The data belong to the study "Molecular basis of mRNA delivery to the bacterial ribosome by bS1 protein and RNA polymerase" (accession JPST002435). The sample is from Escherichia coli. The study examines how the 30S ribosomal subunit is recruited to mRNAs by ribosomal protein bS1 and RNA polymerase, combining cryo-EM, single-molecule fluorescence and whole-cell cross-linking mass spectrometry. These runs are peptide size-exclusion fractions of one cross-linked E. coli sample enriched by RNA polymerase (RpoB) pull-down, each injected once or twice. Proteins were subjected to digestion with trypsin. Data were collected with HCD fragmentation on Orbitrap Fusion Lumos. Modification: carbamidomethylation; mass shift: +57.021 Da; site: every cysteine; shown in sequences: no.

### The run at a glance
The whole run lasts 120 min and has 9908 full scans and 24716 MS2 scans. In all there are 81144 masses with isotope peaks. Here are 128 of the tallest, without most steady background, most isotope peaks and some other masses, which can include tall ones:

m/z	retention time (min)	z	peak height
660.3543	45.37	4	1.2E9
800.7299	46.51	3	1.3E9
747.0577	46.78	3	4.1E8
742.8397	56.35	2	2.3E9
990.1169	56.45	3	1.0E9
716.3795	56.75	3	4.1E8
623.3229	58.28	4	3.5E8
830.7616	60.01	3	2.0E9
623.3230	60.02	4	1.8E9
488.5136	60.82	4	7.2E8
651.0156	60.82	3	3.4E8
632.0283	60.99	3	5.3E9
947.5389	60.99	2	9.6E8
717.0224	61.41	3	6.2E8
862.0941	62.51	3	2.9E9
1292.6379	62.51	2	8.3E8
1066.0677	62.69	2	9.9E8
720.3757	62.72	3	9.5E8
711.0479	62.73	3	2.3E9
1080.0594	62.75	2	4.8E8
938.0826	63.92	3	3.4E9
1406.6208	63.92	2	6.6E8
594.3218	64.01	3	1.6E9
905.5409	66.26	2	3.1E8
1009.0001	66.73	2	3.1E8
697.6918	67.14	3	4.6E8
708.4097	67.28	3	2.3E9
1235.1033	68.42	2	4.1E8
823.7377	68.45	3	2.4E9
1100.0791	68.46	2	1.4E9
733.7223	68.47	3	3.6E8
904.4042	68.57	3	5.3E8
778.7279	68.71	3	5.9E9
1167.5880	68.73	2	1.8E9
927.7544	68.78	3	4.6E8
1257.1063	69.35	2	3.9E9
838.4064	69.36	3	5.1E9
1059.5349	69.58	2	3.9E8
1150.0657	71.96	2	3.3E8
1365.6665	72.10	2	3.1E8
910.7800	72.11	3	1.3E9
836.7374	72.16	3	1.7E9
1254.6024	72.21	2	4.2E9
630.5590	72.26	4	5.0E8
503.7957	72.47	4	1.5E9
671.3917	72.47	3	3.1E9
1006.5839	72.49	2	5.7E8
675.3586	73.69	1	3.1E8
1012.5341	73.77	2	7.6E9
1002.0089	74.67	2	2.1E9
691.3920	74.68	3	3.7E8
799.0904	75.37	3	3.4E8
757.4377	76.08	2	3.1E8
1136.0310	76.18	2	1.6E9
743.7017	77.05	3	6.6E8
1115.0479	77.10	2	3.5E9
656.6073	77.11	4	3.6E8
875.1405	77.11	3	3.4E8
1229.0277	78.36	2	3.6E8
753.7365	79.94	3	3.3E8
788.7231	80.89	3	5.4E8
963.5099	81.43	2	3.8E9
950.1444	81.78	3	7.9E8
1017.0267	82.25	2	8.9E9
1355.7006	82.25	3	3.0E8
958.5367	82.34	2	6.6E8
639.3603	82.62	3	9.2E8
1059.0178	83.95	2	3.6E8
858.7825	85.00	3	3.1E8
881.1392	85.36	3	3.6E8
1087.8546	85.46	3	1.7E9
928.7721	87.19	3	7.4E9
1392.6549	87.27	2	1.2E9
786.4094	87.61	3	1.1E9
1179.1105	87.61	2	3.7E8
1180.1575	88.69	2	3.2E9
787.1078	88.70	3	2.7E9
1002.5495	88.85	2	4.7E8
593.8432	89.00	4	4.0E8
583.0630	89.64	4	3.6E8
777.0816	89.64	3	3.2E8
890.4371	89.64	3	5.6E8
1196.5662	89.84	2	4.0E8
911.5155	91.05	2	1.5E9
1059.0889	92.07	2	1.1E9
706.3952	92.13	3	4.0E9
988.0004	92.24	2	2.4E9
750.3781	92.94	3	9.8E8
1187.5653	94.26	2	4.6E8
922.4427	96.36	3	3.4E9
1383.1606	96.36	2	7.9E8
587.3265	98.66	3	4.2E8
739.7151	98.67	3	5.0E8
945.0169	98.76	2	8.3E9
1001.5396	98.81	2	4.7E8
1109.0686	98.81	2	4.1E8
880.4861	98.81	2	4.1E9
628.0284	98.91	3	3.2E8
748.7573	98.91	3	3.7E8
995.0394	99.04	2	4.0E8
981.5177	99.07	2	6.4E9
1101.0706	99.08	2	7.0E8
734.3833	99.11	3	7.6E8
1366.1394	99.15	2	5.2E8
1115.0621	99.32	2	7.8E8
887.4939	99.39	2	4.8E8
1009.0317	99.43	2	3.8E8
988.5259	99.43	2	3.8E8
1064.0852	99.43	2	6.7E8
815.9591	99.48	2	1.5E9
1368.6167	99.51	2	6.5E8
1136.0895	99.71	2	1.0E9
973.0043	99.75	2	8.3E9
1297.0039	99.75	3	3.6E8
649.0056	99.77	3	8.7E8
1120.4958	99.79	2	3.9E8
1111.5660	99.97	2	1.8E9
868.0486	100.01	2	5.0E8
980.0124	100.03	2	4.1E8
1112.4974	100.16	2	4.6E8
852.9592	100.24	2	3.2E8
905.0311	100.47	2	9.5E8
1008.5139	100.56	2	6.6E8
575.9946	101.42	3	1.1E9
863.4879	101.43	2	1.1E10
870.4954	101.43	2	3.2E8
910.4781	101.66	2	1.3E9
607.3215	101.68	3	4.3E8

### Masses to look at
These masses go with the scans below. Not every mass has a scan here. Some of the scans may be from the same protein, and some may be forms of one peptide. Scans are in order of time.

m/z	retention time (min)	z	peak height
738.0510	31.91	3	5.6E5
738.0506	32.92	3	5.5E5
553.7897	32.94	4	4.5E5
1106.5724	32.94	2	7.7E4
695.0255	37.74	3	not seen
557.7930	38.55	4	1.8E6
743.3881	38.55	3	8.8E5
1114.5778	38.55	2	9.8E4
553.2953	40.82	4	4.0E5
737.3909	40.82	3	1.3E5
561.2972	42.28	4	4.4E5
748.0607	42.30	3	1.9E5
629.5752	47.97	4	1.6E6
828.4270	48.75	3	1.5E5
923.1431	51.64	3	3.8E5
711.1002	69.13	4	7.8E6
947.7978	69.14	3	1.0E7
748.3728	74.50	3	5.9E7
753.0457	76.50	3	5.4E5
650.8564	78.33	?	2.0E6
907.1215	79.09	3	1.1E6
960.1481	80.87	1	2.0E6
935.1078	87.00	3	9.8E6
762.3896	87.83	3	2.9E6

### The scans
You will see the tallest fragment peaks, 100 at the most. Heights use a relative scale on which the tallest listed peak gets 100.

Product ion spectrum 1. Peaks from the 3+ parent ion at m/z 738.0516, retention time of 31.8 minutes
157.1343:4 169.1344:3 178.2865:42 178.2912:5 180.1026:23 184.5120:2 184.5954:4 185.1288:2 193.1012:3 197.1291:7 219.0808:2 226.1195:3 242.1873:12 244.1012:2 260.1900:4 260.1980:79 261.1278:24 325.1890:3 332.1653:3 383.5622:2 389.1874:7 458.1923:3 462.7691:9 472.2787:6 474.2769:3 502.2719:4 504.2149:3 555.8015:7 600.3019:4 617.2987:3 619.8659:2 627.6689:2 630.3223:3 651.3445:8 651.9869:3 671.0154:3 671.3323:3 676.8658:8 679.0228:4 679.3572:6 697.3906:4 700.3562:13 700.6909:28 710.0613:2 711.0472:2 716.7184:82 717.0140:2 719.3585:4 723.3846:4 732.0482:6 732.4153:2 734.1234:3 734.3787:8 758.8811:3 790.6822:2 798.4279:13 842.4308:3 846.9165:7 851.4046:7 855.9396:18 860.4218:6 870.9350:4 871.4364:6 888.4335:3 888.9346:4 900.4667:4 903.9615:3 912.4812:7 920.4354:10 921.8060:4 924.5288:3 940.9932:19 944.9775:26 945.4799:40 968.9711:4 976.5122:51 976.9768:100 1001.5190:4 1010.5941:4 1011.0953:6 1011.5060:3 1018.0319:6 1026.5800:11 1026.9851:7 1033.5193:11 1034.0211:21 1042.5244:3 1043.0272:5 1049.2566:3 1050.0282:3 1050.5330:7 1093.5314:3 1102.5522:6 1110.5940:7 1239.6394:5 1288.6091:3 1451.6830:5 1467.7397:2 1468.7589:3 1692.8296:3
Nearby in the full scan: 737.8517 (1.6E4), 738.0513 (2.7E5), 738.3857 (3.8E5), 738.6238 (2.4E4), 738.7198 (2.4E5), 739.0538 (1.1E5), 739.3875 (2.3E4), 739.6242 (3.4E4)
Annotated peaks: [(197.1291, "b2-CH4SO"), (219.0808, "M(+15.99)A internal"), (226.1195, "PQ internal"), (242.1873, "y2-H2O"), (260.1980, "y2"), (261.1278, "b2"), (325.1890, "b4-CH4SO"), (332.1653, "b3"), (389.1874, "b4"), (462.7691, "y8++"), (472.2787, "y4"), (474.2769, "a5"), (502.2719, "b5"), (555.8015, "y10++"), (617.2987, "b6"), (627.6689, "y17+++"), (651.3445, "y18+++"), (676.8658, "y12++"), (697.3906, "y6"), (700.3562, "y19+++"), (700.6909, "y19+++ isotope"), (716.7184, "precursor-CH4SO+++"), (732.0482, "precursor-H2O+++"), (734.3787, "y13++"), (798.4279, "y14++"), (855.9396, "y15++"), (860.4218, "b8"), (870.9350, "b16++"), (871.4364, "b16++ isotope"), (903.9615, "y16-NH3++"), (912.4812, "y16++"), (924.5288, "y8"), (940.9932, "y17++"), (976.5122, "y18++"), (976.9768, "b18++"), (1018.0319, "y19-CH4SO++"), (1033.5193, "b19++"), (1034.0211, "b19++ isotope"), (1050.0282, "y19++"), (1050.5330, "y19++ isotope"), (1102.5522, "b10"), (1110.5940, "y10"), (1239.6394, "y11"), (1288.6091, "b12"), (1467.7397, "y13")]
Proposed peptides:
1. IM(+15.99)AGIDKDIEGEARPQPDIK	99%
From: Energy-dependent translational throttle protein EttA (ettA, P0A9W4)

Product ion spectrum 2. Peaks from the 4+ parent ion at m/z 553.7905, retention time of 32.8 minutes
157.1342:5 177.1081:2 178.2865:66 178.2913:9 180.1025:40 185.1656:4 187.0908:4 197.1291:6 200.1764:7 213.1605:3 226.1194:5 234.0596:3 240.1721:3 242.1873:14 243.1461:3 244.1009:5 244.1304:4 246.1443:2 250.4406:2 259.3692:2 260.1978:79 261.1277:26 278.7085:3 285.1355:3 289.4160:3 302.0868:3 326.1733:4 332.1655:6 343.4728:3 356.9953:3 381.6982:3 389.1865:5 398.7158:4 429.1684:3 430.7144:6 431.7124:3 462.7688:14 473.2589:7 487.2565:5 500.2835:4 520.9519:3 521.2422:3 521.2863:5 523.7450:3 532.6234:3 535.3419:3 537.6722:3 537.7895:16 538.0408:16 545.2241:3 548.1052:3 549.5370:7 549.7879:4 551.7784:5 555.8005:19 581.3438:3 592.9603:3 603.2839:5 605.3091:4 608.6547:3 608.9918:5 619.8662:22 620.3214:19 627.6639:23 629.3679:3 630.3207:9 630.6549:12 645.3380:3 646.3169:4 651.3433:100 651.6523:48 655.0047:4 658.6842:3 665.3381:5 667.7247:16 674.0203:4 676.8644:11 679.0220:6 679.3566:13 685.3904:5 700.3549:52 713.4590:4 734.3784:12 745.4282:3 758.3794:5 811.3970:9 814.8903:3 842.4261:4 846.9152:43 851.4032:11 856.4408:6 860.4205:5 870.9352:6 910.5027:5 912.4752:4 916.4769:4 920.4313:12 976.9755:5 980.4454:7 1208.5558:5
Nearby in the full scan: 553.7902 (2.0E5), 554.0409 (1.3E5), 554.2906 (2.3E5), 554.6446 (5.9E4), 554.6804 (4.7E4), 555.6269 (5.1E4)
The same neutral mass as scan 1, at another charge. Recurring here: that scan's y8++, y10++, y12++, y13++, y16++, y17+++, y18+++ and y19+++.
Annotated peaks: [(197.1291, "b2-CH4SO"), (226.1194, "PQ internal"), (242.1873, "y2-H2O"), (244.1304, "DK internal"), (260.1978, "y2"), (261.1277, "b2"), (326.1733, "PDI internal"), (332.1655, "b3"), (389.1865, "b4"), (430.7144, "b8++"), (462.7688, "y8++"), (487.2565, "b9++"), (532.6234, "y14+++"), (537.7895, "precursor-CH4SO++++"), (538.0408, "precursor-CH4SO++++ isotope"), (549.5370, "precursor-NH3++++"), (549.7879, "precursor-NH3++++ isotope"), (551.7784, "b10++"), (555.8005, "y10++"), (608.6547, "y16+++"), (608.9918, "y16+++ isotope"), (620.3214, "y11++"), (627.6639, "y17+++"), (651.3433, "y18+++"), (651.6523, "b18+++"), (676.8644, "y12++"), (700.3549, "y19+++"), (734.3784, "y13++"), (758.3794, "b14++"), (860.4205, "b8"), (870.9352, "b16++"), (912.4752, "y16++"), (976.9755, "b18++")]
Proposed peptides:
1. IM(+15.99)AGIDKDIEGEARPQPDIK	99%
From: Energy-dependent translational throttle protein EttA (ettA, P0A9W4)

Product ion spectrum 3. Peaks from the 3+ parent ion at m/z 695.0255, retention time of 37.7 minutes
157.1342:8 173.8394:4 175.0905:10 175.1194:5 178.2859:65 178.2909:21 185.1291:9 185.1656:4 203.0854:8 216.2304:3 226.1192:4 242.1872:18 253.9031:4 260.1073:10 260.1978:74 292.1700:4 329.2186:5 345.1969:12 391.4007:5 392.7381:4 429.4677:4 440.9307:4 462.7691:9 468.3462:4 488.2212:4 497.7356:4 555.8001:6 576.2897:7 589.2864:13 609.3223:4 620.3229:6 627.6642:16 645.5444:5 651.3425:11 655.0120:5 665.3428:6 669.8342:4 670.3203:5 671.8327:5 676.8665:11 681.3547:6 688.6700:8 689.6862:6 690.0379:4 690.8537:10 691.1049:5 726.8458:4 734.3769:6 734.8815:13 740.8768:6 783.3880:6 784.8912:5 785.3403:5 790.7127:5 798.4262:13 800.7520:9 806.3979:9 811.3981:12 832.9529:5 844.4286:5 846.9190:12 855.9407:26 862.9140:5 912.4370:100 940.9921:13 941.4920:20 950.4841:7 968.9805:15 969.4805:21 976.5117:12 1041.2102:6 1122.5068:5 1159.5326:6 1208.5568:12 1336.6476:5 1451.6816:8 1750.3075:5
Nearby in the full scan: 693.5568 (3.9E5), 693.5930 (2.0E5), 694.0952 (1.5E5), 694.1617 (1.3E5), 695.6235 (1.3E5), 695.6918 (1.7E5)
Against scan 2, the neutral mass is about 129.08 Da lighter. Recurring here: scan 2's y2, y8++, y10++, y11++, y12++, y13++, y17+++ and y18+++. Shifted by that mass, divided by the ion's charge: scan 2's b3 to 203.0854 (b2 here), b4 to 260.1073 (b3 here), b16++ to 806.3979 (b15++ here), b18++ to 912.4370 (b17++ here).
Annotated peaks: [(175.0905, "a2"), (203.0854, "b2"), (226.1192, "PQ internal"), (242.1872, "y2-H2O"), (260.1073, "b3"), (260.1978, "y2"), (462.7691, "y8++"), (488.2212, "b5"), (555.8001, "y10++"), (620.3229, "y11++"), (627.6642, "y17+++"), (651.3425, "y18+++"), (676.8665, "y12++"), (734.3769, "y13++"), (798.4262, "y14++"), (806.3979, "b15++"), (844.4286, "b8"), (855.9407, "y15++"), (912.4370, "b17++"), (940.9921, "y17++"), (941.4920, "y17++ isotope"), (968.9805, "b18++"), (969.4805, "b18++ isotope"), (976.5117, "y18++"), (1159.5326, "b11")]
Proposed peptides:
1. MAGIDKDIEGEARPQPDIK	99%
From: Energy-dependent translational throttle protein EttA (ettA, P0A9W4)

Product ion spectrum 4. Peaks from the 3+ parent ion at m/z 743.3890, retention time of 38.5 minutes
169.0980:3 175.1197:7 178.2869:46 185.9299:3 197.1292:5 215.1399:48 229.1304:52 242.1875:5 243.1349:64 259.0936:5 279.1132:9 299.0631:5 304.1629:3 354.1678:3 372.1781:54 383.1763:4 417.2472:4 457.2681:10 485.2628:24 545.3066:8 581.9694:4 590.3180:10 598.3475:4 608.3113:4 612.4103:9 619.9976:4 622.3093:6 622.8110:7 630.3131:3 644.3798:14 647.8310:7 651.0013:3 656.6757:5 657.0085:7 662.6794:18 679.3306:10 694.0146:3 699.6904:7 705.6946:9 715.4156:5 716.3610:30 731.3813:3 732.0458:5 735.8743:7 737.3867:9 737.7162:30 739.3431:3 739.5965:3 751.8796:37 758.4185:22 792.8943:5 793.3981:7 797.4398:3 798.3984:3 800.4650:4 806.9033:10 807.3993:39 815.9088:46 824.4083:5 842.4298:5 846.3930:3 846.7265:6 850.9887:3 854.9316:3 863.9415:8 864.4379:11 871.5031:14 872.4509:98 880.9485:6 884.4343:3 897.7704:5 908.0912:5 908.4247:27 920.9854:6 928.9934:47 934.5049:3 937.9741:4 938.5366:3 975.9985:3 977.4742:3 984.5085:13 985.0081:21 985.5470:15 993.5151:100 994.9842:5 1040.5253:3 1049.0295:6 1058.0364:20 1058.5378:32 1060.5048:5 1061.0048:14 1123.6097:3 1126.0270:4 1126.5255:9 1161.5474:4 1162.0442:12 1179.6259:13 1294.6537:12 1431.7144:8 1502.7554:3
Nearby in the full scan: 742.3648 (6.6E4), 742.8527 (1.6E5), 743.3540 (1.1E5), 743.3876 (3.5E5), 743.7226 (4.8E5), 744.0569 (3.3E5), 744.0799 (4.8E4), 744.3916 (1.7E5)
Annotated peaks: [(175.1197, "y1"), (215.1399, "a2"), (243.1349, "b2"), (259.0936, "EE internal"), (304.1629, "y2"), (354.1678, "b3-H2O"), (372.1781, "b3"), (417.2472, "y3"), (457.2681, "a4"), (485.2628, "b4"), (545.3066, "y4"), (590.3180, "y10++"), (598.3475, "b5"), (622.3093, "b11++"), (622.8110, "b11++ isotope"), (644.3798, "y5"), (647.8310, "y11++"), (662.6794, "y17+++"), (679.3306, "b12++"), (705.6946, "y18+++"), (716.3610, "y12++"), (735.8743, "b13++"), (737.3867, "precursor-H2O+++"), (737.7162, "precursor-NH3+++"), (751.8796, "y13++"), (758.4185, "y6"), (792.8943, "b14++"), (793.3981, "b14++ isotope"), (797.4398, "b7"), (806.9033, "y14-H2O++"), (807.3993, "y14-NH3++"), (815.9088, "y14++"), (842.4298, "b15++"), (863.9415, "y15-NH3++"), (864.4379, "y15-NH3++ isotope"), (871.5031, "y7"), (872.4509, "y15++"), (928.9934, "y16++"), (934.5049, "b8"), (984.5085, "y17-H2O++"), (985.0081, "y17-NH3++"), (985.5470, "y8"), (993.5151, "y17++"), (1049.0295, "y18-H2O++"), (1058.0364, "y18++"), (1058.5378, "y18++ isotope"), (1179.6259, "y10"), (1294.6537, "y11"), (1431.7144, "y12"), (1502.7554, "y13")]
Proposed peptides:
1. LEEIIQAHDGHNLNVQLER	99%
From: Energy-dependent translational throttle protein EttA (ettA, P0A9W4)

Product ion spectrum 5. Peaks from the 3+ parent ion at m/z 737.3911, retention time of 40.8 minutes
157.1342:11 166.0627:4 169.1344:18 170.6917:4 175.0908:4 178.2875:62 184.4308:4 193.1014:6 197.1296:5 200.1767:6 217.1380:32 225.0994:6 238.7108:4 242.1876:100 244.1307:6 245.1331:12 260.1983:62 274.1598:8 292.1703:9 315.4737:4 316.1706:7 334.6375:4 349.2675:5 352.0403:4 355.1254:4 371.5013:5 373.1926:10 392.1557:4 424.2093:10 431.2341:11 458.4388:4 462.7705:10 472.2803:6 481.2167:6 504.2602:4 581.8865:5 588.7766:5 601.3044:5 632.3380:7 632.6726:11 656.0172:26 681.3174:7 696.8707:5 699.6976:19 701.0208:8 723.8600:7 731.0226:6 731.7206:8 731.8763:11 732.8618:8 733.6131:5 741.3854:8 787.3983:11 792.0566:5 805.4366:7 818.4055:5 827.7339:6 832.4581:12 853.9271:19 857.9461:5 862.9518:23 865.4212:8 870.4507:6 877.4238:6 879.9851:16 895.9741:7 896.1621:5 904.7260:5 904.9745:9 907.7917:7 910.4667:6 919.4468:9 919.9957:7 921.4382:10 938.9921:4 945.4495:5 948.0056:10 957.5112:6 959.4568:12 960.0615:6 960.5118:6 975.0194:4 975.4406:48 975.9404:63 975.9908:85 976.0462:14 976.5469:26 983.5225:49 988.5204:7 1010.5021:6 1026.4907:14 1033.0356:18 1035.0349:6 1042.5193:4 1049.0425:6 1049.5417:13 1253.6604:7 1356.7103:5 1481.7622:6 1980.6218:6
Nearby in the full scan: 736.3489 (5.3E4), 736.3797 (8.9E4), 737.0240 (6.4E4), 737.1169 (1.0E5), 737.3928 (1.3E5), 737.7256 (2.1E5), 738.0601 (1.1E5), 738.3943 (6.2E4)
Annotated peaks: [(217.1380, "a2"), (242.1876, "y2-H2O"), (245.1331, "b2"), (260.1983, "y2"), (316.1706, "b3"), (373.1926, "b4"), (462.7705, "y8++"), (472.2803, "y4"), (601.3044, "b6"), (632.3380, "y17+++"), (632.6726, "y17+++ isotope"), (656.0172, "y18+++"), (699.6976, "y19+++"), (731.7206, "precursor-NH3+++"), (741.3854, "y13++"), (805.4366, "y14++"), (862.9518, "y15++"), (938.9921, "y17-H2O++"), (948.0056, "y17++"), (957.5112, "b9"), (975.9908, "b18++"), (983.5225, "y18++"), (1049.0425, "y19++"), (1049.5417, "y19++ isotope"), (1253.6604, "y11"), (1481.7622, "y13")]
Proposed peptides:
1. IMAGIDKDIE(+14.02)GEARPQPDIK	40%
2. IMAGIDKDIEGE(+14.02)ARPQPDIK	40%
3. something else	20%
Same sequence; the site is what is uncertain.
From: Energy-dependent translational throttle protein EttA (ettA, P0A9W4)

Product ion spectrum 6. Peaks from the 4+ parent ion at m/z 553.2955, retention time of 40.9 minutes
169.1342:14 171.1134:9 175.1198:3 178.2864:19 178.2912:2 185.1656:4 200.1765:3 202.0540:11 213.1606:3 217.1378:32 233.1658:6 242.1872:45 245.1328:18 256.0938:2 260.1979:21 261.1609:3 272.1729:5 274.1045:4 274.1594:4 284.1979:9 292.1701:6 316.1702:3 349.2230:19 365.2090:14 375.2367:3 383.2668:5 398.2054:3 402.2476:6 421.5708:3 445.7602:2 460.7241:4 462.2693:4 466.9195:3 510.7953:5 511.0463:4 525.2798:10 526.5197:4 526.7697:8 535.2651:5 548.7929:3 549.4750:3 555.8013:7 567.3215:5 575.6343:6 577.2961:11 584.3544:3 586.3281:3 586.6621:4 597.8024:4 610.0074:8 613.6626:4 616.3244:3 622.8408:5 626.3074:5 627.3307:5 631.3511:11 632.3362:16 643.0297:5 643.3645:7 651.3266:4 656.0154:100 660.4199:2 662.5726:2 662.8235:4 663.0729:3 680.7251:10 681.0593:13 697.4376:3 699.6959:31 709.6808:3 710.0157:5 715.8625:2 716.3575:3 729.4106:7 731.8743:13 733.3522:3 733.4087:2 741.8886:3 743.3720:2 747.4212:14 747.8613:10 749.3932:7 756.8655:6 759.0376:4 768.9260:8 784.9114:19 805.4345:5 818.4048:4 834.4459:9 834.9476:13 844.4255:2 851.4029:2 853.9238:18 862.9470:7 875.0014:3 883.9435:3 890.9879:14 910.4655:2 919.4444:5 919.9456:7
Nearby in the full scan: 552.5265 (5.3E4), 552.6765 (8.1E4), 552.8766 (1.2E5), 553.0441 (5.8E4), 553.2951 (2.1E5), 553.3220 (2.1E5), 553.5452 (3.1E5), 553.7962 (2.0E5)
Annotated peaks: none made
Proposed peptides: no peptide assigned

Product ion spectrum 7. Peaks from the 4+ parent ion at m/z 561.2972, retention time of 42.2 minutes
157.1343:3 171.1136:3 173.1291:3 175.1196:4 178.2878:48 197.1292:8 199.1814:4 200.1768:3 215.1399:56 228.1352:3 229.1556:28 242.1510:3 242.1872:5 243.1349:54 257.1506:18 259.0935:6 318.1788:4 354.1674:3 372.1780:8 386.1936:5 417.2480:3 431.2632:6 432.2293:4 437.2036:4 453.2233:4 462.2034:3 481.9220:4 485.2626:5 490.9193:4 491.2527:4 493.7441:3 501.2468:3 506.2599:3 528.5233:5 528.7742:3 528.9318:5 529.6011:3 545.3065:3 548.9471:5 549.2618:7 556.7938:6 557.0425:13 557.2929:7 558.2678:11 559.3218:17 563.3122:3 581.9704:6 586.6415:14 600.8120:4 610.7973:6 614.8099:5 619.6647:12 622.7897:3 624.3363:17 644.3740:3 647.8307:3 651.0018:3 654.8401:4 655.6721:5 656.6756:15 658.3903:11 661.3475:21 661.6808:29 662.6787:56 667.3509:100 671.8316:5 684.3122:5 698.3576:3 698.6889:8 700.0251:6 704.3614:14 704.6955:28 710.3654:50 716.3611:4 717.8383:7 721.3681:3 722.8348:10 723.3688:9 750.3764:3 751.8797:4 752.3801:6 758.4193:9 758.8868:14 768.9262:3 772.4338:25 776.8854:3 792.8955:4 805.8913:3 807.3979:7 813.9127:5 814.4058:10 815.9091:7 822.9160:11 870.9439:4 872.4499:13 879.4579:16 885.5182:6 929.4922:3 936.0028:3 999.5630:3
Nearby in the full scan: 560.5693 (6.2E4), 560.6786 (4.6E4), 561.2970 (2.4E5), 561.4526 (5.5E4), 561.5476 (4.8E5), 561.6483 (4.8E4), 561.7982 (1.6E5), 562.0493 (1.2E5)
Relative to scan 4, the neutral mass is about 14.01 Da heavier. The peaks in common include that scan's b2, b3, b4, b14++ and y1. Moved by the same mass: that scan's y2 to 318.1788, y3 to 431.2632, y4 to 559.3218, y5 to 658.3903, y6 to 772.4338.
Annotated peaks: [(175.1196, "y1"), (215.1399, "a2"), (228.1352, "NL internal"), (229.1556, "LE(+14.02)-CO internal"), (242.1510, "IQ internal"), (243.1349, "b2"), (257.1506, "LE(+14.02) internal"), (259.0935, "EE internal"), (318.1788, "y2"), (354.1674, "b3-H2O"), (372.1780, "b3"), (431.2632, "y3"), (453.2233, "b12+++"), (485.2626, "b4"), (490.9193, "b13+++"), (491.2527, "b13+++ isotope"), (506.2599, "y13+++"), (528.9318, "b14+++"), (548.9471, "y14+++"), (556.7938, "precursor-H2O++++"), (557.0425, "precursor-NH3++++"), (557.2929, "precursor-NH3++++ isotope"), (559.3218, "y4"), (586.6415, "y15+++"), (624.3363, "y16+++"), (654.8401, "y11++"), (658.3903, "y5"), (667.3509, "y17+++"), (710.3654, "y18+++"), (723.3688, "y12++"), (750.3764, "y13-NH3++"), (758.8868, "y13++"), (772.4338, "y6"), (792.8955, "b14++"), (813.9127, "y14-H2O++"), (814.4058, "y14-NH3++"), (822.9160, "y14++"), (870.9439, "y15-NH3++"), (879.4579, "y15++"), (885.5182, "y7"), (936.0028, "y16++"), (999.5630, "y8")]
Proposed peptides:
1. LEEIIQAHDGHNLNVQLE(+14.02)R	90%
From: Energy-dependent translational throttle protein EttA (ettA, P0A9W4)

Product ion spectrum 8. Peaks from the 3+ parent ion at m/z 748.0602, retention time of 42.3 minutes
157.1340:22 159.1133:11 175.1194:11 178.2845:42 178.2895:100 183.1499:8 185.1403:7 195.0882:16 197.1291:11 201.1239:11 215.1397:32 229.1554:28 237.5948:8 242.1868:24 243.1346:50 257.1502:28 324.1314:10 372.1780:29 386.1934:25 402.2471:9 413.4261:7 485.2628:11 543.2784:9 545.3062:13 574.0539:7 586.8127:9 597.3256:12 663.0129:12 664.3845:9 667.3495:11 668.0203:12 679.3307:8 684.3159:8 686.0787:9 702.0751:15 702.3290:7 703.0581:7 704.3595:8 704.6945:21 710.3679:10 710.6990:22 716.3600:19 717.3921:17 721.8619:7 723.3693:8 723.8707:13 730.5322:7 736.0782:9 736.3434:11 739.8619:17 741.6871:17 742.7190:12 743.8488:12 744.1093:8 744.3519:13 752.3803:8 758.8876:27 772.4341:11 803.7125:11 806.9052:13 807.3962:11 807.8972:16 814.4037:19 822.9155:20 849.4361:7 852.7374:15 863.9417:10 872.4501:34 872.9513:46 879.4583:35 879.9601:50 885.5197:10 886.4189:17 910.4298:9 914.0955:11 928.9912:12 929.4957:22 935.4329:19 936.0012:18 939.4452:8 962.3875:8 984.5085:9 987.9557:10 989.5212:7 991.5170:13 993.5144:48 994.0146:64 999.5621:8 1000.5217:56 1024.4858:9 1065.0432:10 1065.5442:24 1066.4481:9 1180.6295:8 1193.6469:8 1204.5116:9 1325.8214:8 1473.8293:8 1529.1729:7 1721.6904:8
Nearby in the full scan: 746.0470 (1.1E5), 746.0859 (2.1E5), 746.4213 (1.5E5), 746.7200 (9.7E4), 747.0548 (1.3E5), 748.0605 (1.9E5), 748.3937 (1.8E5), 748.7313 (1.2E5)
Same neutral mass and time as scan 7, whose y8, y12++, y13++, y14++, y15++, y16++, y17+++ and y18+++ are here too. So it is probably the same peptide, though this scan can't settle it alone.
Annotated peaks: none made
Proposed peptides: unassigned

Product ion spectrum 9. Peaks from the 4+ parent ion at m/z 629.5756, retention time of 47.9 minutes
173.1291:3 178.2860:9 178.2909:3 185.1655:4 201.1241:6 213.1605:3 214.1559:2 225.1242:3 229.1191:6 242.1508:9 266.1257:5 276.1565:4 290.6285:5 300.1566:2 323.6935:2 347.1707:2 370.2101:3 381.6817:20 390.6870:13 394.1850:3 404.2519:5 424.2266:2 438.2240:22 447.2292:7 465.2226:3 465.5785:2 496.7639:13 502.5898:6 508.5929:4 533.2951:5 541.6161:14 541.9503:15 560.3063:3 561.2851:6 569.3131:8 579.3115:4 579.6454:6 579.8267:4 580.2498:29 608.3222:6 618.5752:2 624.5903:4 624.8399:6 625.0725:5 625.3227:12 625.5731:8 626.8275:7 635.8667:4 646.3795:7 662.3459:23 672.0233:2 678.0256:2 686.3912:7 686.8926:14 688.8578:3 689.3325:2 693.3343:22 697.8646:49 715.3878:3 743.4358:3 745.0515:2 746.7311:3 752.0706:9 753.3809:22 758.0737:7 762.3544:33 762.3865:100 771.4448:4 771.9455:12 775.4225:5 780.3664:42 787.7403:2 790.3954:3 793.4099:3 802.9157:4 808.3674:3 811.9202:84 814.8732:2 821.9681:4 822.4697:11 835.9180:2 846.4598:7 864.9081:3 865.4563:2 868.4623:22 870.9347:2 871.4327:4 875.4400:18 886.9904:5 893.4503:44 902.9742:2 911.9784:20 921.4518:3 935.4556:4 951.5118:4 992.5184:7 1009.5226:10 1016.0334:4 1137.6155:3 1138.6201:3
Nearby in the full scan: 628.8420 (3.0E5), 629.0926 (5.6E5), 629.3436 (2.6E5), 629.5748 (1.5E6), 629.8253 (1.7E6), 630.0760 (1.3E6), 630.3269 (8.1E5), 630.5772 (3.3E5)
Annotated peaks: [(173.1291, "LS-CO internal"), (185.1655, "LV-CO internal"), (201.1241, "LS internal"), (213.1605, "LV internal"), (229.1191, "DL internal"), (266.1257, "b2"), (276.1565, "y2"), (290.6285, "b5++"), (300.1566, "ADL internal"), (323.6935, "y5++"), (347.1707, "b6++"), (381.6817, "b7-H2O++"), (390.6870, "b7++"), (394.1850, "b3"), (404.2519, "y3"), (438.2240, "b8-H2O++"), (447.2292, "b8++"), (465.2226, "b4"), (465.5785, "y12+++"), (496.7639, "b9++"), (508.5929, "y13+++"), (533.2951, "y4"), (541.6161, "y14+++"), (541.9503, "y14+++ isotope"), (560.3063, "y9-H2O++"), (561.2851, "b10++"), (569.3131, "y9++"), (579.3115, "y15+++"), (579.6454, "y15+++ isotope"), (580.2498, "b5"), (608.3222, "y16+++"), (625.0725, "precursor-H2O++++"), (625.3227, "precursor-NH3++++"), (625.5731, "precursor-NH3++++ isotope"), (626.8275, "y10++"), (646.3795, "y5"), (662.3459, "y11++"), (688.8578, "y12-H2O++"), (693.3343, "b6"), (697.8646, "y12++"), (753.3809, "y13-H2O++"), (762.3544, "b7-H2O"), (762.3865, "y13++"), (775.4225, "y6"), (780.3664, "b7"), (790.3954, "b21+++"), (793.4099, "y21+++"), (802.9157, "y14-H2O++"), (811.9202, "y14++"), (846.4598, "y7"), (865.4563, "a8"), (868.4623, "y15++"), (870.9347, "b16++"), (871.4327, "b16++ isotope"), (875.4400, "b8-H2O"), (893.4503, "b8"), (902.9742, "y16-H2O++"), (911.9784, "y16++"), (935.4556, "b17++"), (992.5184, "b9"), (1009.5226, "y8"), (1137.6155, "y9"), (1138.6201, "y9 isotope")]
Proposed peptides:
1. HQQADLSLVEAADKYAELEKEK	99%
From: Uncharacterized protein YibL (yibL, P0ADL0)

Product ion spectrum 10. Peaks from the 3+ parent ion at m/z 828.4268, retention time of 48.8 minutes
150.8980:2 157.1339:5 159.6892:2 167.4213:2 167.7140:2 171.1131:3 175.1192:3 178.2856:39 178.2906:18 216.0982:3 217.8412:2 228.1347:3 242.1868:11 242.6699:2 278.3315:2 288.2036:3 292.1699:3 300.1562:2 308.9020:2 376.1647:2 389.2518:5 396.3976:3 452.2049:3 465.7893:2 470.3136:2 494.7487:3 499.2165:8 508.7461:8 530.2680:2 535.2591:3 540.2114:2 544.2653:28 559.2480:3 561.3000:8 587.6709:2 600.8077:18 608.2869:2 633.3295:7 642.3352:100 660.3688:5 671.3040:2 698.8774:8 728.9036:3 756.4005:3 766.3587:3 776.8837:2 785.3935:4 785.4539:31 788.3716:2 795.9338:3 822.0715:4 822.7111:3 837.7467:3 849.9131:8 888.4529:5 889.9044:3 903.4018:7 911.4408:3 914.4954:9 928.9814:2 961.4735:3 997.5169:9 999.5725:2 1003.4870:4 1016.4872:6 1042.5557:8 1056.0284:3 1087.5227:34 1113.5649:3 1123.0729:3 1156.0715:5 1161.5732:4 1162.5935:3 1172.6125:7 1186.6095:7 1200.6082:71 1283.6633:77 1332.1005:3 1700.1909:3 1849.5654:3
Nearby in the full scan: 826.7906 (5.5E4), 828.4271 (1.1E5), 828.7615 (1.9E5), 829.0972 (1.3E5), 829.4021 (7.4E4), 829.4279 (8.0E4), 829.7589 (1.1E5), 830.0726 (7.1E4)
Annotated peaks: [(175.1192, "y1"), (216.0982, "SQ internal"), (288.2036, "y2"), (300.1562, "ADL internal"), (389.2518, "y3"), (452.2049, "b8++"), (470.3136, "y4-H2O"), (499.2165, "PGSQE internal"), (508.7461, "b9++"), (535.2591, "b10-H2O++"), (544.2653, "b10++"), (600.8077, "b11++"), (633.3295, "y12-H2O++"), (642.3352, "y12++"), (698.8774, "y13++"), (776.8837, "b15-NH3++"), (785.3935, "b15++"), (785.4539, "y7"), (788.3716, "b7"), (849.9131, "b16++"), (903.4018, "b8"), (914.4954, "y8"), (1016.4872, "b9"), (1042.5557, "y9"), (1056.0284, "y20-H2O++"), (1087.5227, "b10"), (1113.5649, "y21++"), (1172.6125, "a11"), (1186.6095, "y11"), (1200.6082, "b11"), (1283.6633, "y12")]
Proposed peptides:
1. TRPCTTADLALPGSQEPAEVTLR	99%
From: Anaerobic glycerol-3-phosphate dehydrogenase subunit A (glpA, P0A9C1)

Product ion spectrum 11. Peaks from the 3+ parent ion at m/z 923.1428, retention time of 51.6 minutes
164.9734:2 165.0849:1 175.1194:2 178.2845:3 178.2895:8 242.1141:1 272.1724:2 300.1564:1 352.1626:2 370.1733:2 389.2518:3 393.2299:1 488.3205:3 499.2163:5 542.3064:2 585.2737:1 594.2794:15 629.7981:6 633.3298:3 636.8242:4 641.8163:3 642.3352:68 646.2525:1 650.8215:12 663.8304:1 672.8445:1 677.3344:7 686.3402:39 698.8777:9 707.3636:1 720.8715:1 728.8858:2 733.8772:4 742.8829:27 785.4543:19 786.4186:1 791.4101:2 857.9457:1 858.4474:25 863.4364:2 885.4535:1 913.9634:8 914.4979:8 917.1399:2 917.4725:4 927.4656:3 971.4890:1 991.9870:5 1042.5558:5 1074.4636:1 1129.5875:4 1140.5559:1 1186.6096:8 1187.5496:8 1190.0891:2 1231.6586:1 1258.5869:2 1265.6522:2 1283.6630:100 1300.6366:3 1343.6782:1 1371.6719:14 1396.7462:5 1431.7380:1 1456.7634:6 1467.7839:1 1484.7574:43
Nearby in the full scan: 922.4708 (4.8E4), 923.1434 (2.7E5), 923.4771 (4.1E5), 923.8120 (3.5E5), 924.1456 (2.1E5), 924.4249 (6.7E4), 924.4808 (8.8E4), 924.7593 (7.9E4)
Compared with scan 10, the neutral mass is about 284.15 Da heavier. The peaks in common include that scan's y3, y7, y8, y9, y11, y12, y12++ and y13++. Shifted by that mass, divided by the ion's charge: scan 10's b8 to 1187.5496 (b11 here), b8++ to 594.2794 (b11++ here), b9 to 1300.6366 (b12 here), b9++ to 650.8215 (b12++ here), b10 to 1371.6719 (b13 here).
Annotated peaks: [(175.1194, "y1"), (242.1141, "PGS internal"), (300.1564, "ADL internal"), (370.1733, "PGSQ internal"), (389.2518, "y3"), (393.2299, "y7++"), (488.3205, "y4"), (499.2163, "PGSQE internal"), (542.3064, "b5"), (585.2737, "b11-H2O++"), (594.2794, "b11++"), (633.3298, "y12-H2O++"), (641.8163, "b12-H2O++"), (642.3352, "y12++"), (646.2525, "PCTTAD internal"), (650.8215, "b12++"), (677.3344, "b13-H2O++"), (686.3402, "b13++"), (698.8777, "y13++"), (733.8772, "b14-H2O++"), (742.8829, "b14++"), (785.4543, "y7"), (791.4101, "b15++"), (863.4364, "b17++"), (885.4535, "y25+++"), (914.4979, "y8"), (917.1399, "precursor-H2O+++"), (917.4725, "precursor-NH3+++"), (927.4656, "b18++"), (991.9870, "b19++"), (1042.5558, "y9"), (1129.5875, "y10"), (1140.5559, "b22++"), (1186.6096, "y11"), (1187.5496, "b11"), (1190.0891, "b23++"), (1265.6522, "y12-H2O"), (1283.6630, "y12"), (1300.6366, "b12"), (1343.6782, "a13"), (1371.6719, "b13"), (1396.7462, "y13"), (1456.7634, "a14"), (1467.7839, "y14"), (1484.7574, "b14")]
Proposed peptides:
1. LGNTRPCTTADLALPGSQEPAEVTLR	99%
From: Anaerobic glycerol-3-phosphate dehydrogenase subunit A (glpA, P0A9C1)

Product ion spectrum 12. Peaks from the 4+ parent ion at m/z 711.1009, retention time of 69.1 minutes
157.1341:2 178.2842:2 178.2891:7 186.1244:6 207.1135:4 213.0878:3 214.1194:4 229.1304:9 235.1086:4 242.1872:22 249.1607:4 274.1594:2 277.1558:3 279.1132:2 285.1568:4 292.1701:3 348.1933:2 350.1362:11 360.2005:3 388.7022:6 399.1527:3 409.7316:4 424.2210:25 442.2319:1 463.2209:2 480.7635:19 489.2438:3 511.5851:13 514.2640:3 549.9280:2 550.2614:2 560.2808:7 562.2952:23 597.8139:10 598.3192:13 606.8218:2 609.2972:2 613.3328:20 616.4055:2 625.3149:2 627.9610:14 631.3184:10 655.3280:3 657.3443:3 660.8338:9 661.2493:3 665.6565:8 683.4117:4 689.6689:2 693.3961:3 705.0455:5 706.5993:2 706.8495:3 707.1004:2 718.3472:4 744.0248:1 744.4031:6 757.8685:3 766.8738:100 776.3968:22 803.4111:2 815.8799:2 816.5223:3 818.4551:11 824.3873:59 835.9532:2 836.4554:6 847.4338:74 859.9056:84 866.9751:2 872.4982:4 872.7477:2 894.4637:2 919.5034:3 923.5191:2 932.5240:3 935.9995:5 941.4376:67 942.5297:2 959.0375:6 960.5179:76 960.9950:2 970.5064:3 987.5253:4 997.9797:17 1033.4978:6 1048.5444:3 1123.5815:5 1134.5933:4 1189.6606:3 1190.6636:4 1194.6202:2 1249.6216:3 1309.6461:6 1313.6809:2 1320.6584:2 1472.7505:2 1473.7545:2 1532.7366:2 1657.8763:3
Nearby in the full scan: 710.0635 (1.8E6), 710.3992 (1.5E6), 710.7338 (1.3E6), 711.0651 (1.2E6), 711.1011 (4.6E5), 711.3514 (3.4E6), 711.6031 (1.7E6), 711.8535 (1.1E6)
Annotated peaks: [(207.1135, "YA-CO internal"), (213.0878, "DP internal"), (235.1086, "YA internal"), (242.1872, "KL internal"), (249.1607, "LY-CO internal"), (277.1558, "LY internal"), (348.1933, "YAL internal"), (350.1362, "YAD internal"), (360.2005, "y3"), (388.7022, "b6++"), (399.1527, "ADPD internal"), (424.2210, "b7++"), (463.2209, "EVYA internal"), (480.7635, "b8++"), (489.2438, "y4"), (511.5851, "y14+++"), (514.2640, "b4"), (549.9280, "y15+++"), (550.2614, "y15+++ isotope"), (560.2808, "y5"), (562.2952, "b9++"), (597.8139, "b10++"), (598.3192, "b10++ isotope"), (613.3328, "b5"), (625.3149, "y11++"), (627.9610, "y17+++"), (631.3184, "y6"), (655.3280, "b11++"), (660.8338, "y12++"), (661.2493, "PDADFD internal"), (665.6565, "y18+++"), (706.5993, "precursor-H2O++++"), (706.8495, "precursor-NH3++++"), (707.1004, "precursor-NH3++++ isotope"), (718.3472, "y13++"), (744.4031, "y7"), (757.8685, "y14-H2O++"), (766.8738, "y14++"), (776.3968, "b6"), (815.8799, "y15-NH3++"), (824.3873, "y15++"), (847.4338, "b7"), (859.9056, "y16++"), (872.4982, "y8"), (932.5240, "a8"), (941.4376, "y17++"), (960.5179, "b8"), (970.5064, "y9-NH3"), (987.5253, "y9"), (997.9797, "y18++"), (1033.4978, "y19++"), (1123.5815, "b9"), (1134.5933, "y10"), (1194.6202, "b10"), (1249.6216, "y11"), (1309.6461, "b11"), (1320.6584, "y12"), (1532.7366, "y14")]
Proposed peptides:
1. RLDEVYALYADPDADFDKLAAEQGR	99%
From: Energy-dependent translational throttle protein EttA (ettA, P0A9W4)

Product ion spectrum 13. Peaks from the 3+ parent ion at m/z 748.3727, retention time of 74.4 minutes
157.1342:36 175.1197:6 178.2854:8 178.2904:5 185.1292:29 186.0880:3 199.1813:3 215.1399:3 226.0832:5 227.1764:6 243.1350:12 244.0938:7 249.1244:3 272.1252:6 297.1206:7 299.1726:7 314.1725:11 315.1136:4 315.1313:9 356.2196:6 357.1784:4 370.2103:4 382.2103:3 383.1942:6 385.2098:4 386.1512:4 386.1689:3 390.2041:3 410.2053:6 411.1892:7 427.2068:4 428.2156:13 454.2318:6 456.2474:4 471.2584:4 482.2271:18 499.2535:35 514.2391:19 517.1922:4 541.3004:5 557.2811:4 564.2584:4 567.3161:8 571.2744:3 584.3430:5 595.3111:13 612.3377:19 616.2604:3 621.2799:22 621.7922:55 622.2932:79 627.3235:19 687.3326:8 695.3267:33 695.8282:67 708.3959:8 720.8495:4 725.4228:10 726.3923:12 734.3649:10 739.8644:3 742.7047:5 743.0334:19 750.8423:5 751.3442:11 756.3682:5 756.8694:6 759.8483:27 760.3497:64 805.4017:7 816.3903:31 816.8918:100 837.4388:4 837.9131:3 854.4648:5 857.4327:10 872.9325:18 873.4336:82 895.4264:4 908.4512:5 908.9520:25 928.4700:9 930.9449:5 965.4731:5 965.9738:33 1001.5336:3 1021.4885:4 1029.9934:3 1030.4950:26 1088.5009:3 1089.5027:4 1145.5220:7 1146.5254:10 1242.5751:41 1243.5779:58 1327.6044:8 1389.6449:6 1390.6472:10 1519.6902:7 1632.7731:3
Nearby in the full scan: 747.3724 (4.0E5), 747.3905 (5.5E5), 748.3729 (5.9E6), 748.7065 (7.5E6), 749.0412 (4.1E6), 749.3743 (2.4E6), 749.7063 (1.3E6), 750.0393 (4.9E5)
Annotated peaks: [(157.1342, "a2"), (175.1197, "y1"), (185.1292, "b2"), (297.1206, "ENA-H2O internal"), (299.1726, "NAL internal"), (314.1725, "b3"), (315.1136, "PGC internal"), (315.1313, "ENA internal"), (356.2196, "LLE internal"), (357.1784, "LEN internal"), (386.1512, "PGCA internal"), (390.2041, "LEF internal"), (410.2053, "b4-H2O"), (411.1892, "b4-NH3"), (427.2068, "y3"), (428.2156, "b4"), (471.2584, "a5"), (482.2271, "b5-NH3"), (499.2535, "b5"), (514.2391, "y4"), (517.1922, "PGCAM internal"), (564.2584, "y10-H2O++"), (584.3430, "a6"), (595.3111, "b6-NH3"), (612.3377, "b6"), (616.2604, "PGCAMV internal"), (621.7922, "y11++"), (622.2932, "y11++ isotope"), (627.3235, "y5"), (695.3267, "y12++"), (708.3959, "b7-NH3"), (725.4228, "b7"), (726.3923, "y6"), (742.7047, "precursor-NH3+++"), (750.8423, "y13-H2O++"), (759.8483, "y13++"), (816.3903, "y14++"), (837.4388, "b8-NH3"), (854.4648, "b8"), (857.4327, "y7"), (872.9325, "y15++"), (908.4512, "y16++"), (928.4700, "y8"), (965.4731, "y17++"), (1001.5336, "b9"), (1021.4885, "y18-NH3++"), (1029.9934, "y18++"), (1088.5009, "y9"), (1089.5027, "y9 isotope"), (1145.5220, "y10"), (1146.5254, "y10 isotope"), (1242.5751, "y11"), (1243.5779, "y11 isotope"), (1389.6449, "y12"), (1390.6472, "y12 isotope")]
Proposed peptides:
1. ALENALLEFPGCAMVISHDR	99%
From: Energy-dependent translational throttle protein EttA (ettA, P0A9W4)
Likely also present: GDVLADGPSTDLGELALGQNM(+15.99)R, 3+, precursor 749.03. Ions: b3 272.1252, b4 385.2098, b5 456.2474, b6 571.2744, y5 621.2799, y6 734.3649, y7 805.4017, b14 1327.6044

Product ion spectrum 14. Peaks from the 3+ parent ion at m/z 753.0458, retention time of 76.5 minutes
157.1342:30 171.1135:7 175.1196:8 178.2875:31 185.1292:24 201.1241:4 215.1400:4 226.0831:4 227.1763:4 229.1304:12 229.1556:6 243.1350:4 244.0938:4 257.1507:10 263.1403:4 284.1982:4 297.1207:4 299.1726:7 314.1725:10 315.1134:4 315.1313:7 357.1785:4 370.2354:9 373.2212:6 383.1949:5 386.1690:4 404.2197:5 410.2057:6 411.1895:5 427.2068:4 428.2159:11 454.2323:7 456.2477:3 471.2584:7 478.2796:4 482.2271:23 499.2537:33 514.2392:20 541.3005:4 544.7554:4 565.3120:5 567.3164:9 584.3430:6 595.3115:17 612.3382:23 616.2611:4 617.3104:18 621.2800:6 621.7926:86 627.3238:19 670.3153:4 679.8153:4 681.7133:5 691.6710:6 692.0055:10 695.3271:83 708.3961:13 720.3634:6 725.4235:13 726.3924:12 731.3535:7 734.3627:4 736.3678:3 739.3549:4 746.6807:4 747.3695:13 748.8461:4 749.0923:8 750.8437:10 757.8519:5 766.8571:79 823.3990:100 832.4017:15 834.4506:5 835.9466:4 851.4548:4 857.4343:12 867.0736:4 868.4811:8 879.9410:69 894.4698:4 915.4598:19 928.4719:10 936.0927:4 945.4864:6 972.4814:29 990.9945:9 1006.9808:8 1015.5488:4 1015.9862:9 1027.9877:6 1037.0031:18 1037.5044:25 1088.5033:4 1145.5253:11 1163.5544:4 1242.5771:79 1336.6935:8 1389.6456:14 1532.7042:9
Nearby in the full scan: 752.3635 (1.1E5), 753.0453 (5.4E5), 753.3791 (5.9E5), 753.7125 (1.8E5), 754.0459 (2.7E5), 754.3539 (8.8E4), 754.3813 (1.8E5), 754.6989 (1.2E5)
Against scan 13, this peptide measures about 14.02 Da heavier. Shared peaks include that scan's y7, y8, y9, y10, y11, y11++, y12 and y12++. Shifted by that mass, divided by the ion's charge: that scan's b8 to 868.4811, b9 to 1015.5488, y13++ to 766.8571, y14++ to 823.3990, y15++ to 879.9410.
Annotated peaks: [(157.1342, "a2"), (175.1196, "y1"), (185.1292, "b2"), (201.1241, "IS internal"), (215.1400, "LE-CO internal"), (226.0831, "EN-H2O internal"), (227.1763, "LL internal"), (229.1556, "LE(+14.02)-CO internal"), (243.1350, "LE internal"), (244.0938, "EN internal"), (257.1507, "LE(+14.02) internal"), (297.1207, "ENA-H2O internal"), (299.1726, "NAL internal"), (314.1725, "b3"), (315.1134, "PGC internal"), (315.1313, "ENA internal"), (357.1785, "LEN internal"), (370.2354, "LLE(+14.02) internal"), (404.2197, "LE(+14.02)F internal"), (410.2057, "b4-H2O"), (411.1895, "b4-NH3"), (427.2068, "y3"), (428.2159, "b4"), (471.2584, "a5"), (482.2271, "b5-NH3"), (499.2537, "b5"), (514.2392, "y4"), (544.7554, "y9++"), (584.3430, "a6"), (595.3115, "b6-NH3"), (612.3382, "b6"), (616.2611, "PGCAMV internal"), (621.7926, "y11++"), (627.3238, "y5"), (691.6710, "y18+++"), (692.0055, "y18+++ isotope"), (695.3271, "y12++"), (708.3961, "b7-NH3"), (725.4235, "b7"), (726.3924, "y6"), (747.3695, "precursor-NH3+++"), (757.8519, "y13-H2O++"), (766.8571, "y13++"), (823.3990, "y14++"), (851.4548, "b8-NH3"), (857.4343, "y7"), (868.4811, "b8"), (879.9410, "y15++"), (915.4598, "y16++"), (928.4719, "y8"), (972.4814, "y17++"), (1015.5488, "b9"), (1037.0031, "y18++"), (1037.5044, "y18++ isotope"), (1088.5033, "y9"), (1145.5253, "y10"), (1242.5771, "y11"), (1389.6456, "y12"), (1532.7042, "y13")]
Proposed peptides:
1. ALENALLE(+14.02)FPGCAMVISHDR	90%
From: Energy-dependent translational throttle protein EttA (ettA, P0A9W4)

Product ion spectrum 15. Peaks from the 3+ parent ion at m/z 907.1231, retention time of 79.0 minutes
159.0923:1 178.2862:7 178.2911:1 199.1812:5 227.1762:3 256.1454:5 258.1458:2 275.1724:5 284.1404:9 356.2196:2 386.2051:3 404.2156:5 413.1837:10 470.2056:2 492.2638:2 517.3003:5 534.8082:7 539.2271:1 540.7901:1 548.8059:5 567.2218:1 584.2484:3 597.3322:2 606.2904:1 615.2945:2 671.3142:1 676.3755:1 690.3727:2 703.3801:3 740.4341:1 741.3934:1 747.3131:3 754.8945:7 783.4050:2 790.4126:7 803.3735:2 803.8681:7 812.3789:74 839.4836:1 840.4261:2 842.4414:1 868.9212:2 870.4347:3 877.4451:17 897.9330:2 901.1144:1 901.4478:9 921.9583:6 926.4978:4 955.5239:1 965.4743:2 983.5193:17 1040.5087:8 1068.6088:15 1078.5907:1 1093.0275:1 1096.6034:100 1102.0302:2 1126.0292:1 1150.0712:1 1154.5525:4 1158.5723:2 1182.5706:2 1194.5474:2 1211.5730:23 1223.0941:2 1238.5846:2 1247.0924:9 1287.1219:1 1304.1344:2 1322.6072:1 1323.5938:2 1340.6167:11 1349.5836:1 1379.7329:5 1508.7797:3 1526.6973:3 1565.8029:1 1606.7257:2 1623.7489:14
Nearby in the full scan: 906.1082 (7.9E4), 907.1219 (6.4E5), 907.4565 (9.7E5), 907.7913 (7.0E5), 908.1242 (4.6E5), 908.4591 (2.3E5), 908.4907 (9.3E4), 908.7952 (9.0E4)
Annotated peaks: [(159.0923, "W immonium"), (199.1812, "a2"), (227.1762, "b2"), (256.1454, "PW-CO internal"), (258.1458, "y2-NH3"), (275.1724, "y2"), (284.1404, "PW internal"), (356.2196, "b3"), (386.2051, "y3-H2O"), (404.2156, "y3"), (413.1837, "PWE internal"), (470.2056, "PWEG internal"), (492.2638, "b9++"), (517.3003, "y4"), (548.8059, "b10++"), (584.2484, "PWEGN internal"), (597.3322, "b11++"), (606.2904, "y10++"), (690.3727, "b12++"), (703.3801, "y5"), (740.4341, "b6"), (747.3131, "PWEGNY internal"), (754.8945, "b13++"), (783.4050, "b14++"), (790.4126, "y6"), (803.3735, "y13-H2O++"), (803.8681, "y13-NH3++"), (812.3789, "y13++"), (840.4261, "b15++"), (868.9212, "y14++"), (877.4451, "y7"), (901.1144, "precursor-H2O+++"), (901.4478, "precursor-NH3+++"), (921.9583, "b16++"), (926.4978, "b8"), (955.5239, "a9"), (965.4743, "b17++"), (983.5193, "b9"), (1040.5087, "y8"), (1068.6088, "a10"), (1078.5907, "b10-H2O"), (1093.0275, "b19-H2O++"), (1096.6034, "b10"), (1102.0302, "b19++"), (1126.0292, "y19++"), (1154.5525, "y9"), (1158.5723, "b20++"), (1182.5706, "y20++"), (1194.5474, "y10-NH3"), (1211.5730, "y10"), (1223.0941, "b21++"), (1238.5846, "y21-NH3++"), (1247.0924, "y21++"), (1287.1219, "b22++"), (1322.6072, "y11-H2O"), (1323.5938, "y11-NH3"), (1340.6167, "y11"), (1379.7329, "b12"), (1508.7797, "b13"), (1526.6973, "y12"), (1565.8029, "b14"), (1606.7257, "y13-NH3"), (1623.7489, "y13")]
Proposed peptides:
1. ILELDRGEGIPWEGNYSSWLEQK	99%
From: Energy-dependent translational throttle protein EttA (ettA, P0A9W4)

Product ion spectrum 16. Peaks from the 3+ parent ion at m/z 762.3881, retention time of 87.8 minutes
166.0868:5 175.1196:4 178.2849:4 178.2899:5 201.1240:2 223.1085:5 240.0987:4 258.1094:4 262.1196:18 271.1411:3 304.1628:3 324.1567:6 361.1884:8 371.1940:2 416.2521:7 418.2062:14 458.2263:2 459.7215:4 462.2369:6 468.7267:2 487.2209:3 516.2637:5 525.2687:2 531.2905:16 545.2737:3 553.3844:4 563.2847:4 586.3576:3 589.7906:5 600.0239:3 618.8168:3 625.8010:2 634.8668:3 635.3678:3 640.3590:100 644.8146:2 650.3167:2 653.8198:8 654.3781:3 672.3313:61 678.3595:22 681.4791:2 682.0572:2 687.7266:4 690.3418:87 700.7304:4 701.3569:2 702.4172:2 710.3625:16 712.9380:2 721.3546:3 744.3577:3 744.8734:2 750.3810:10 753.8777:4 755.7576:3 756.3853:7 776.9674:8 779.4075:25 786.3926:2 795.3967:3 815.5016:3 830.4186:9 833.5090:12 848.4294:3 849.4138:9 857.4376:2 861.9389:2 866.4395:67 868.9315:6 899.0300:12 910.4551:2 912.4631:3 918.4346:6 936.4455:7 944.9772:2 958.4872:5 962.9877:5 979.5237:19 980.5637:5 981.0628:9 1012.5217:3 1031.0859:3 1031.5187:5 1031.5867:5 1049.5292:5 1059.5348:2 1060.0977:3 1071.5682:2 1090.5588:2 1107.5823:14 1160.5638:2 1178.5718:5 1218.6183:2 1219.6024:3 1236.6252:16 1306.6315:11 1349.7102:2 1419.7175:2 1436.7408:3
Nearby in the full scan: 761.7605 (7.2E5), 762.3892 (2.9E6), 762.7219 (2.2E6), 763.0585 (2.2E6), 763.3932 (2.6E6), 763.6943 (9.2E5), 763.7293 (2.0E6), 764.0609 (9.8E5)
Annotated peaks: [(175.1196, "y1"), (201.1240, "VT internal"), (240.0987, "EQ-H2O internal"), (258.1094, "EQ internal"), (262.1196, "b2"), (304.1628, "y2"), (361.1884, "b3"), (371.1940, "IEQ internal"), (418.2062, "y3"), (458.2263, "QSIE internal"), (462.2369, "b4"), (531.2905, "y4"), (545.2737, "b5-H2O"), (563.2847, "b5"), (618.8168, "y10++"), (650.3167, "b6"), (678.3595, "y5"), (710.3625, "y12-NH3++"), (721.3546, "b7"), (756.3853, "precursor-H2O+++"), (779.4075, "y6"), (848.4294, "y7-H2O"), (849.4138, "b8"), (861.9389, "y15++"), (866.4395, "y7"), (912.4631, "y16++"), (918.4346, "b9-H2O"), (936.4455, "b9"), (962.9877, "y17++"), (979.5237, "y8"), (1012.5217, "y18++"), (1031.5187, "b10-H2O"), (1049.5292, "b10"), (1090.5588, "y9-NH3"), (1107.5823, "y9"), (1160.5638, "b11-H2O"), (1178.5718, "b11"), (1218.6183, "y10-H2O"), (1219.6024, "y10-NH3"), (1236.6252, "y10"), (1306.6315, "b12"), (1349.7102, "y11"), (1419.7175, "b13"), (1436.7408, "y12")]
Proposed peptides:
1. FNVTTSAQSIEQLSTFLNER	99%
From: Anaerobic glycerol-3-phosphate dehydrogenase subunit A (glpA, P0A9C1)
Likely also present: NGVLVFTGDYFLDEQGLPTAK, 3+, precursor 762.06. Ions: b3 271.1411, y4 416.2521, y6 586.3576, y9 958.4872, y10 1071.5682

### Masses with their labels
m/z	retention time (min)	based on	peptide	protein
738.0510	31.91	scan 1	IM(+15.99)AGIDKDIEGEARPQPDIK	ettA
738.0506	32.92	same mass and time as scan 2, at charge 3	IM(+15.99)AGIDKDIEGEARPQPDIK	ettA
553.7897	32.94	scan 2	IM(+15.99)AGIDKDIEGEARPQPDIK	ettA
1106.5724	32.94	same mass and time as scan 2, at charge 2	IM(+15.99)AGIDKDIEGEARPQPDIK	ettA
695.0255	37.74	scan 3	MAGIDKDIEGEARPQPDIK	ettA
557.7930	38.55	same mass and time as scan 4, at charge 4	LEEIIQAHDGHNLNVQLER	ettA
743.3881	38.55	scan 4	LEEIIQAHDGHNLNVQLER	ettA
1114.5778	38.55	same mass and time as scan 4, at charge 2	LEEIIQAHDGHNLNVQLER	ettA
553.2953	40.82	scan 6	not assigned	-
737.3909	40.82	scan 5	IMAGIDKDIE(+14.02)GEARPQPDIK (site uncertain)	ettA
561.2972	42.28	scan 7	LEEIIQAHDGHNLNVQLE(+14.02)R	ettA
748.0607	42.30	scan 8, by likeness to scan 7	LEEIIQAHDGHNLNVQLE(+14.02)R	ettA
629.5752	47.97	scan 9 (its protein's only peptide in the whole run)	HQQADLSLVEAADKYAELEKEK	yibL (rests on one peptide)
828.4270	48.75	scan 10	TRPCTTADLALPGSQEPAEVTLR	glpA
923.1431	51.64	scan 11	LGNTRPCTTADLALPGSQEPAEVTLR	glpA
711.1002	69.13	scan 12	RLDEVYALYADPDADFDKLAAEQGR	ettA
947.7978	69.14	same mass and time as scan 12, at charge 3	RLDEVYALYADPDADFDKLAAEQGR	ettA
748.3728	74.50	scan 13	ALENALLEFPGCAMVISHDR	ettA
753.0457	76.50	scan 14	ALENALLE(+14.02)FPGCAMVISHDR	ettA
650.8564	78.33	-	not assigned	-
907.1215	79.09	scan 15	ILELDRGEGIPWEGNYSSWLEQK	ettA
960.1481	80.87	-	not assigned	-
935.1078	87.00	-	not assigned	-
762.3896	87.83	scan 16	FNVTTSAQSIEQLSTFLNER	glpA

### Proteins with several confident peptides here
- Scans 1, 2, 3, 4, 5, 7, 12, 13, 14 and 15: 6 peptides of Energy-dependent translational throttle protein EttA (ettA, P0A9W4). These scans cover residues 51-70, 103-146, 229-251 and 482-501 of its 555 residues.
- Scans 10, 11 and 16: 3 peptides of Anaerobic glycerol-3-phosphate dehydrogenase subunit A (glpA, P0A9C1). These scans cover residues 373-398 and 486-505 of its 542 residues.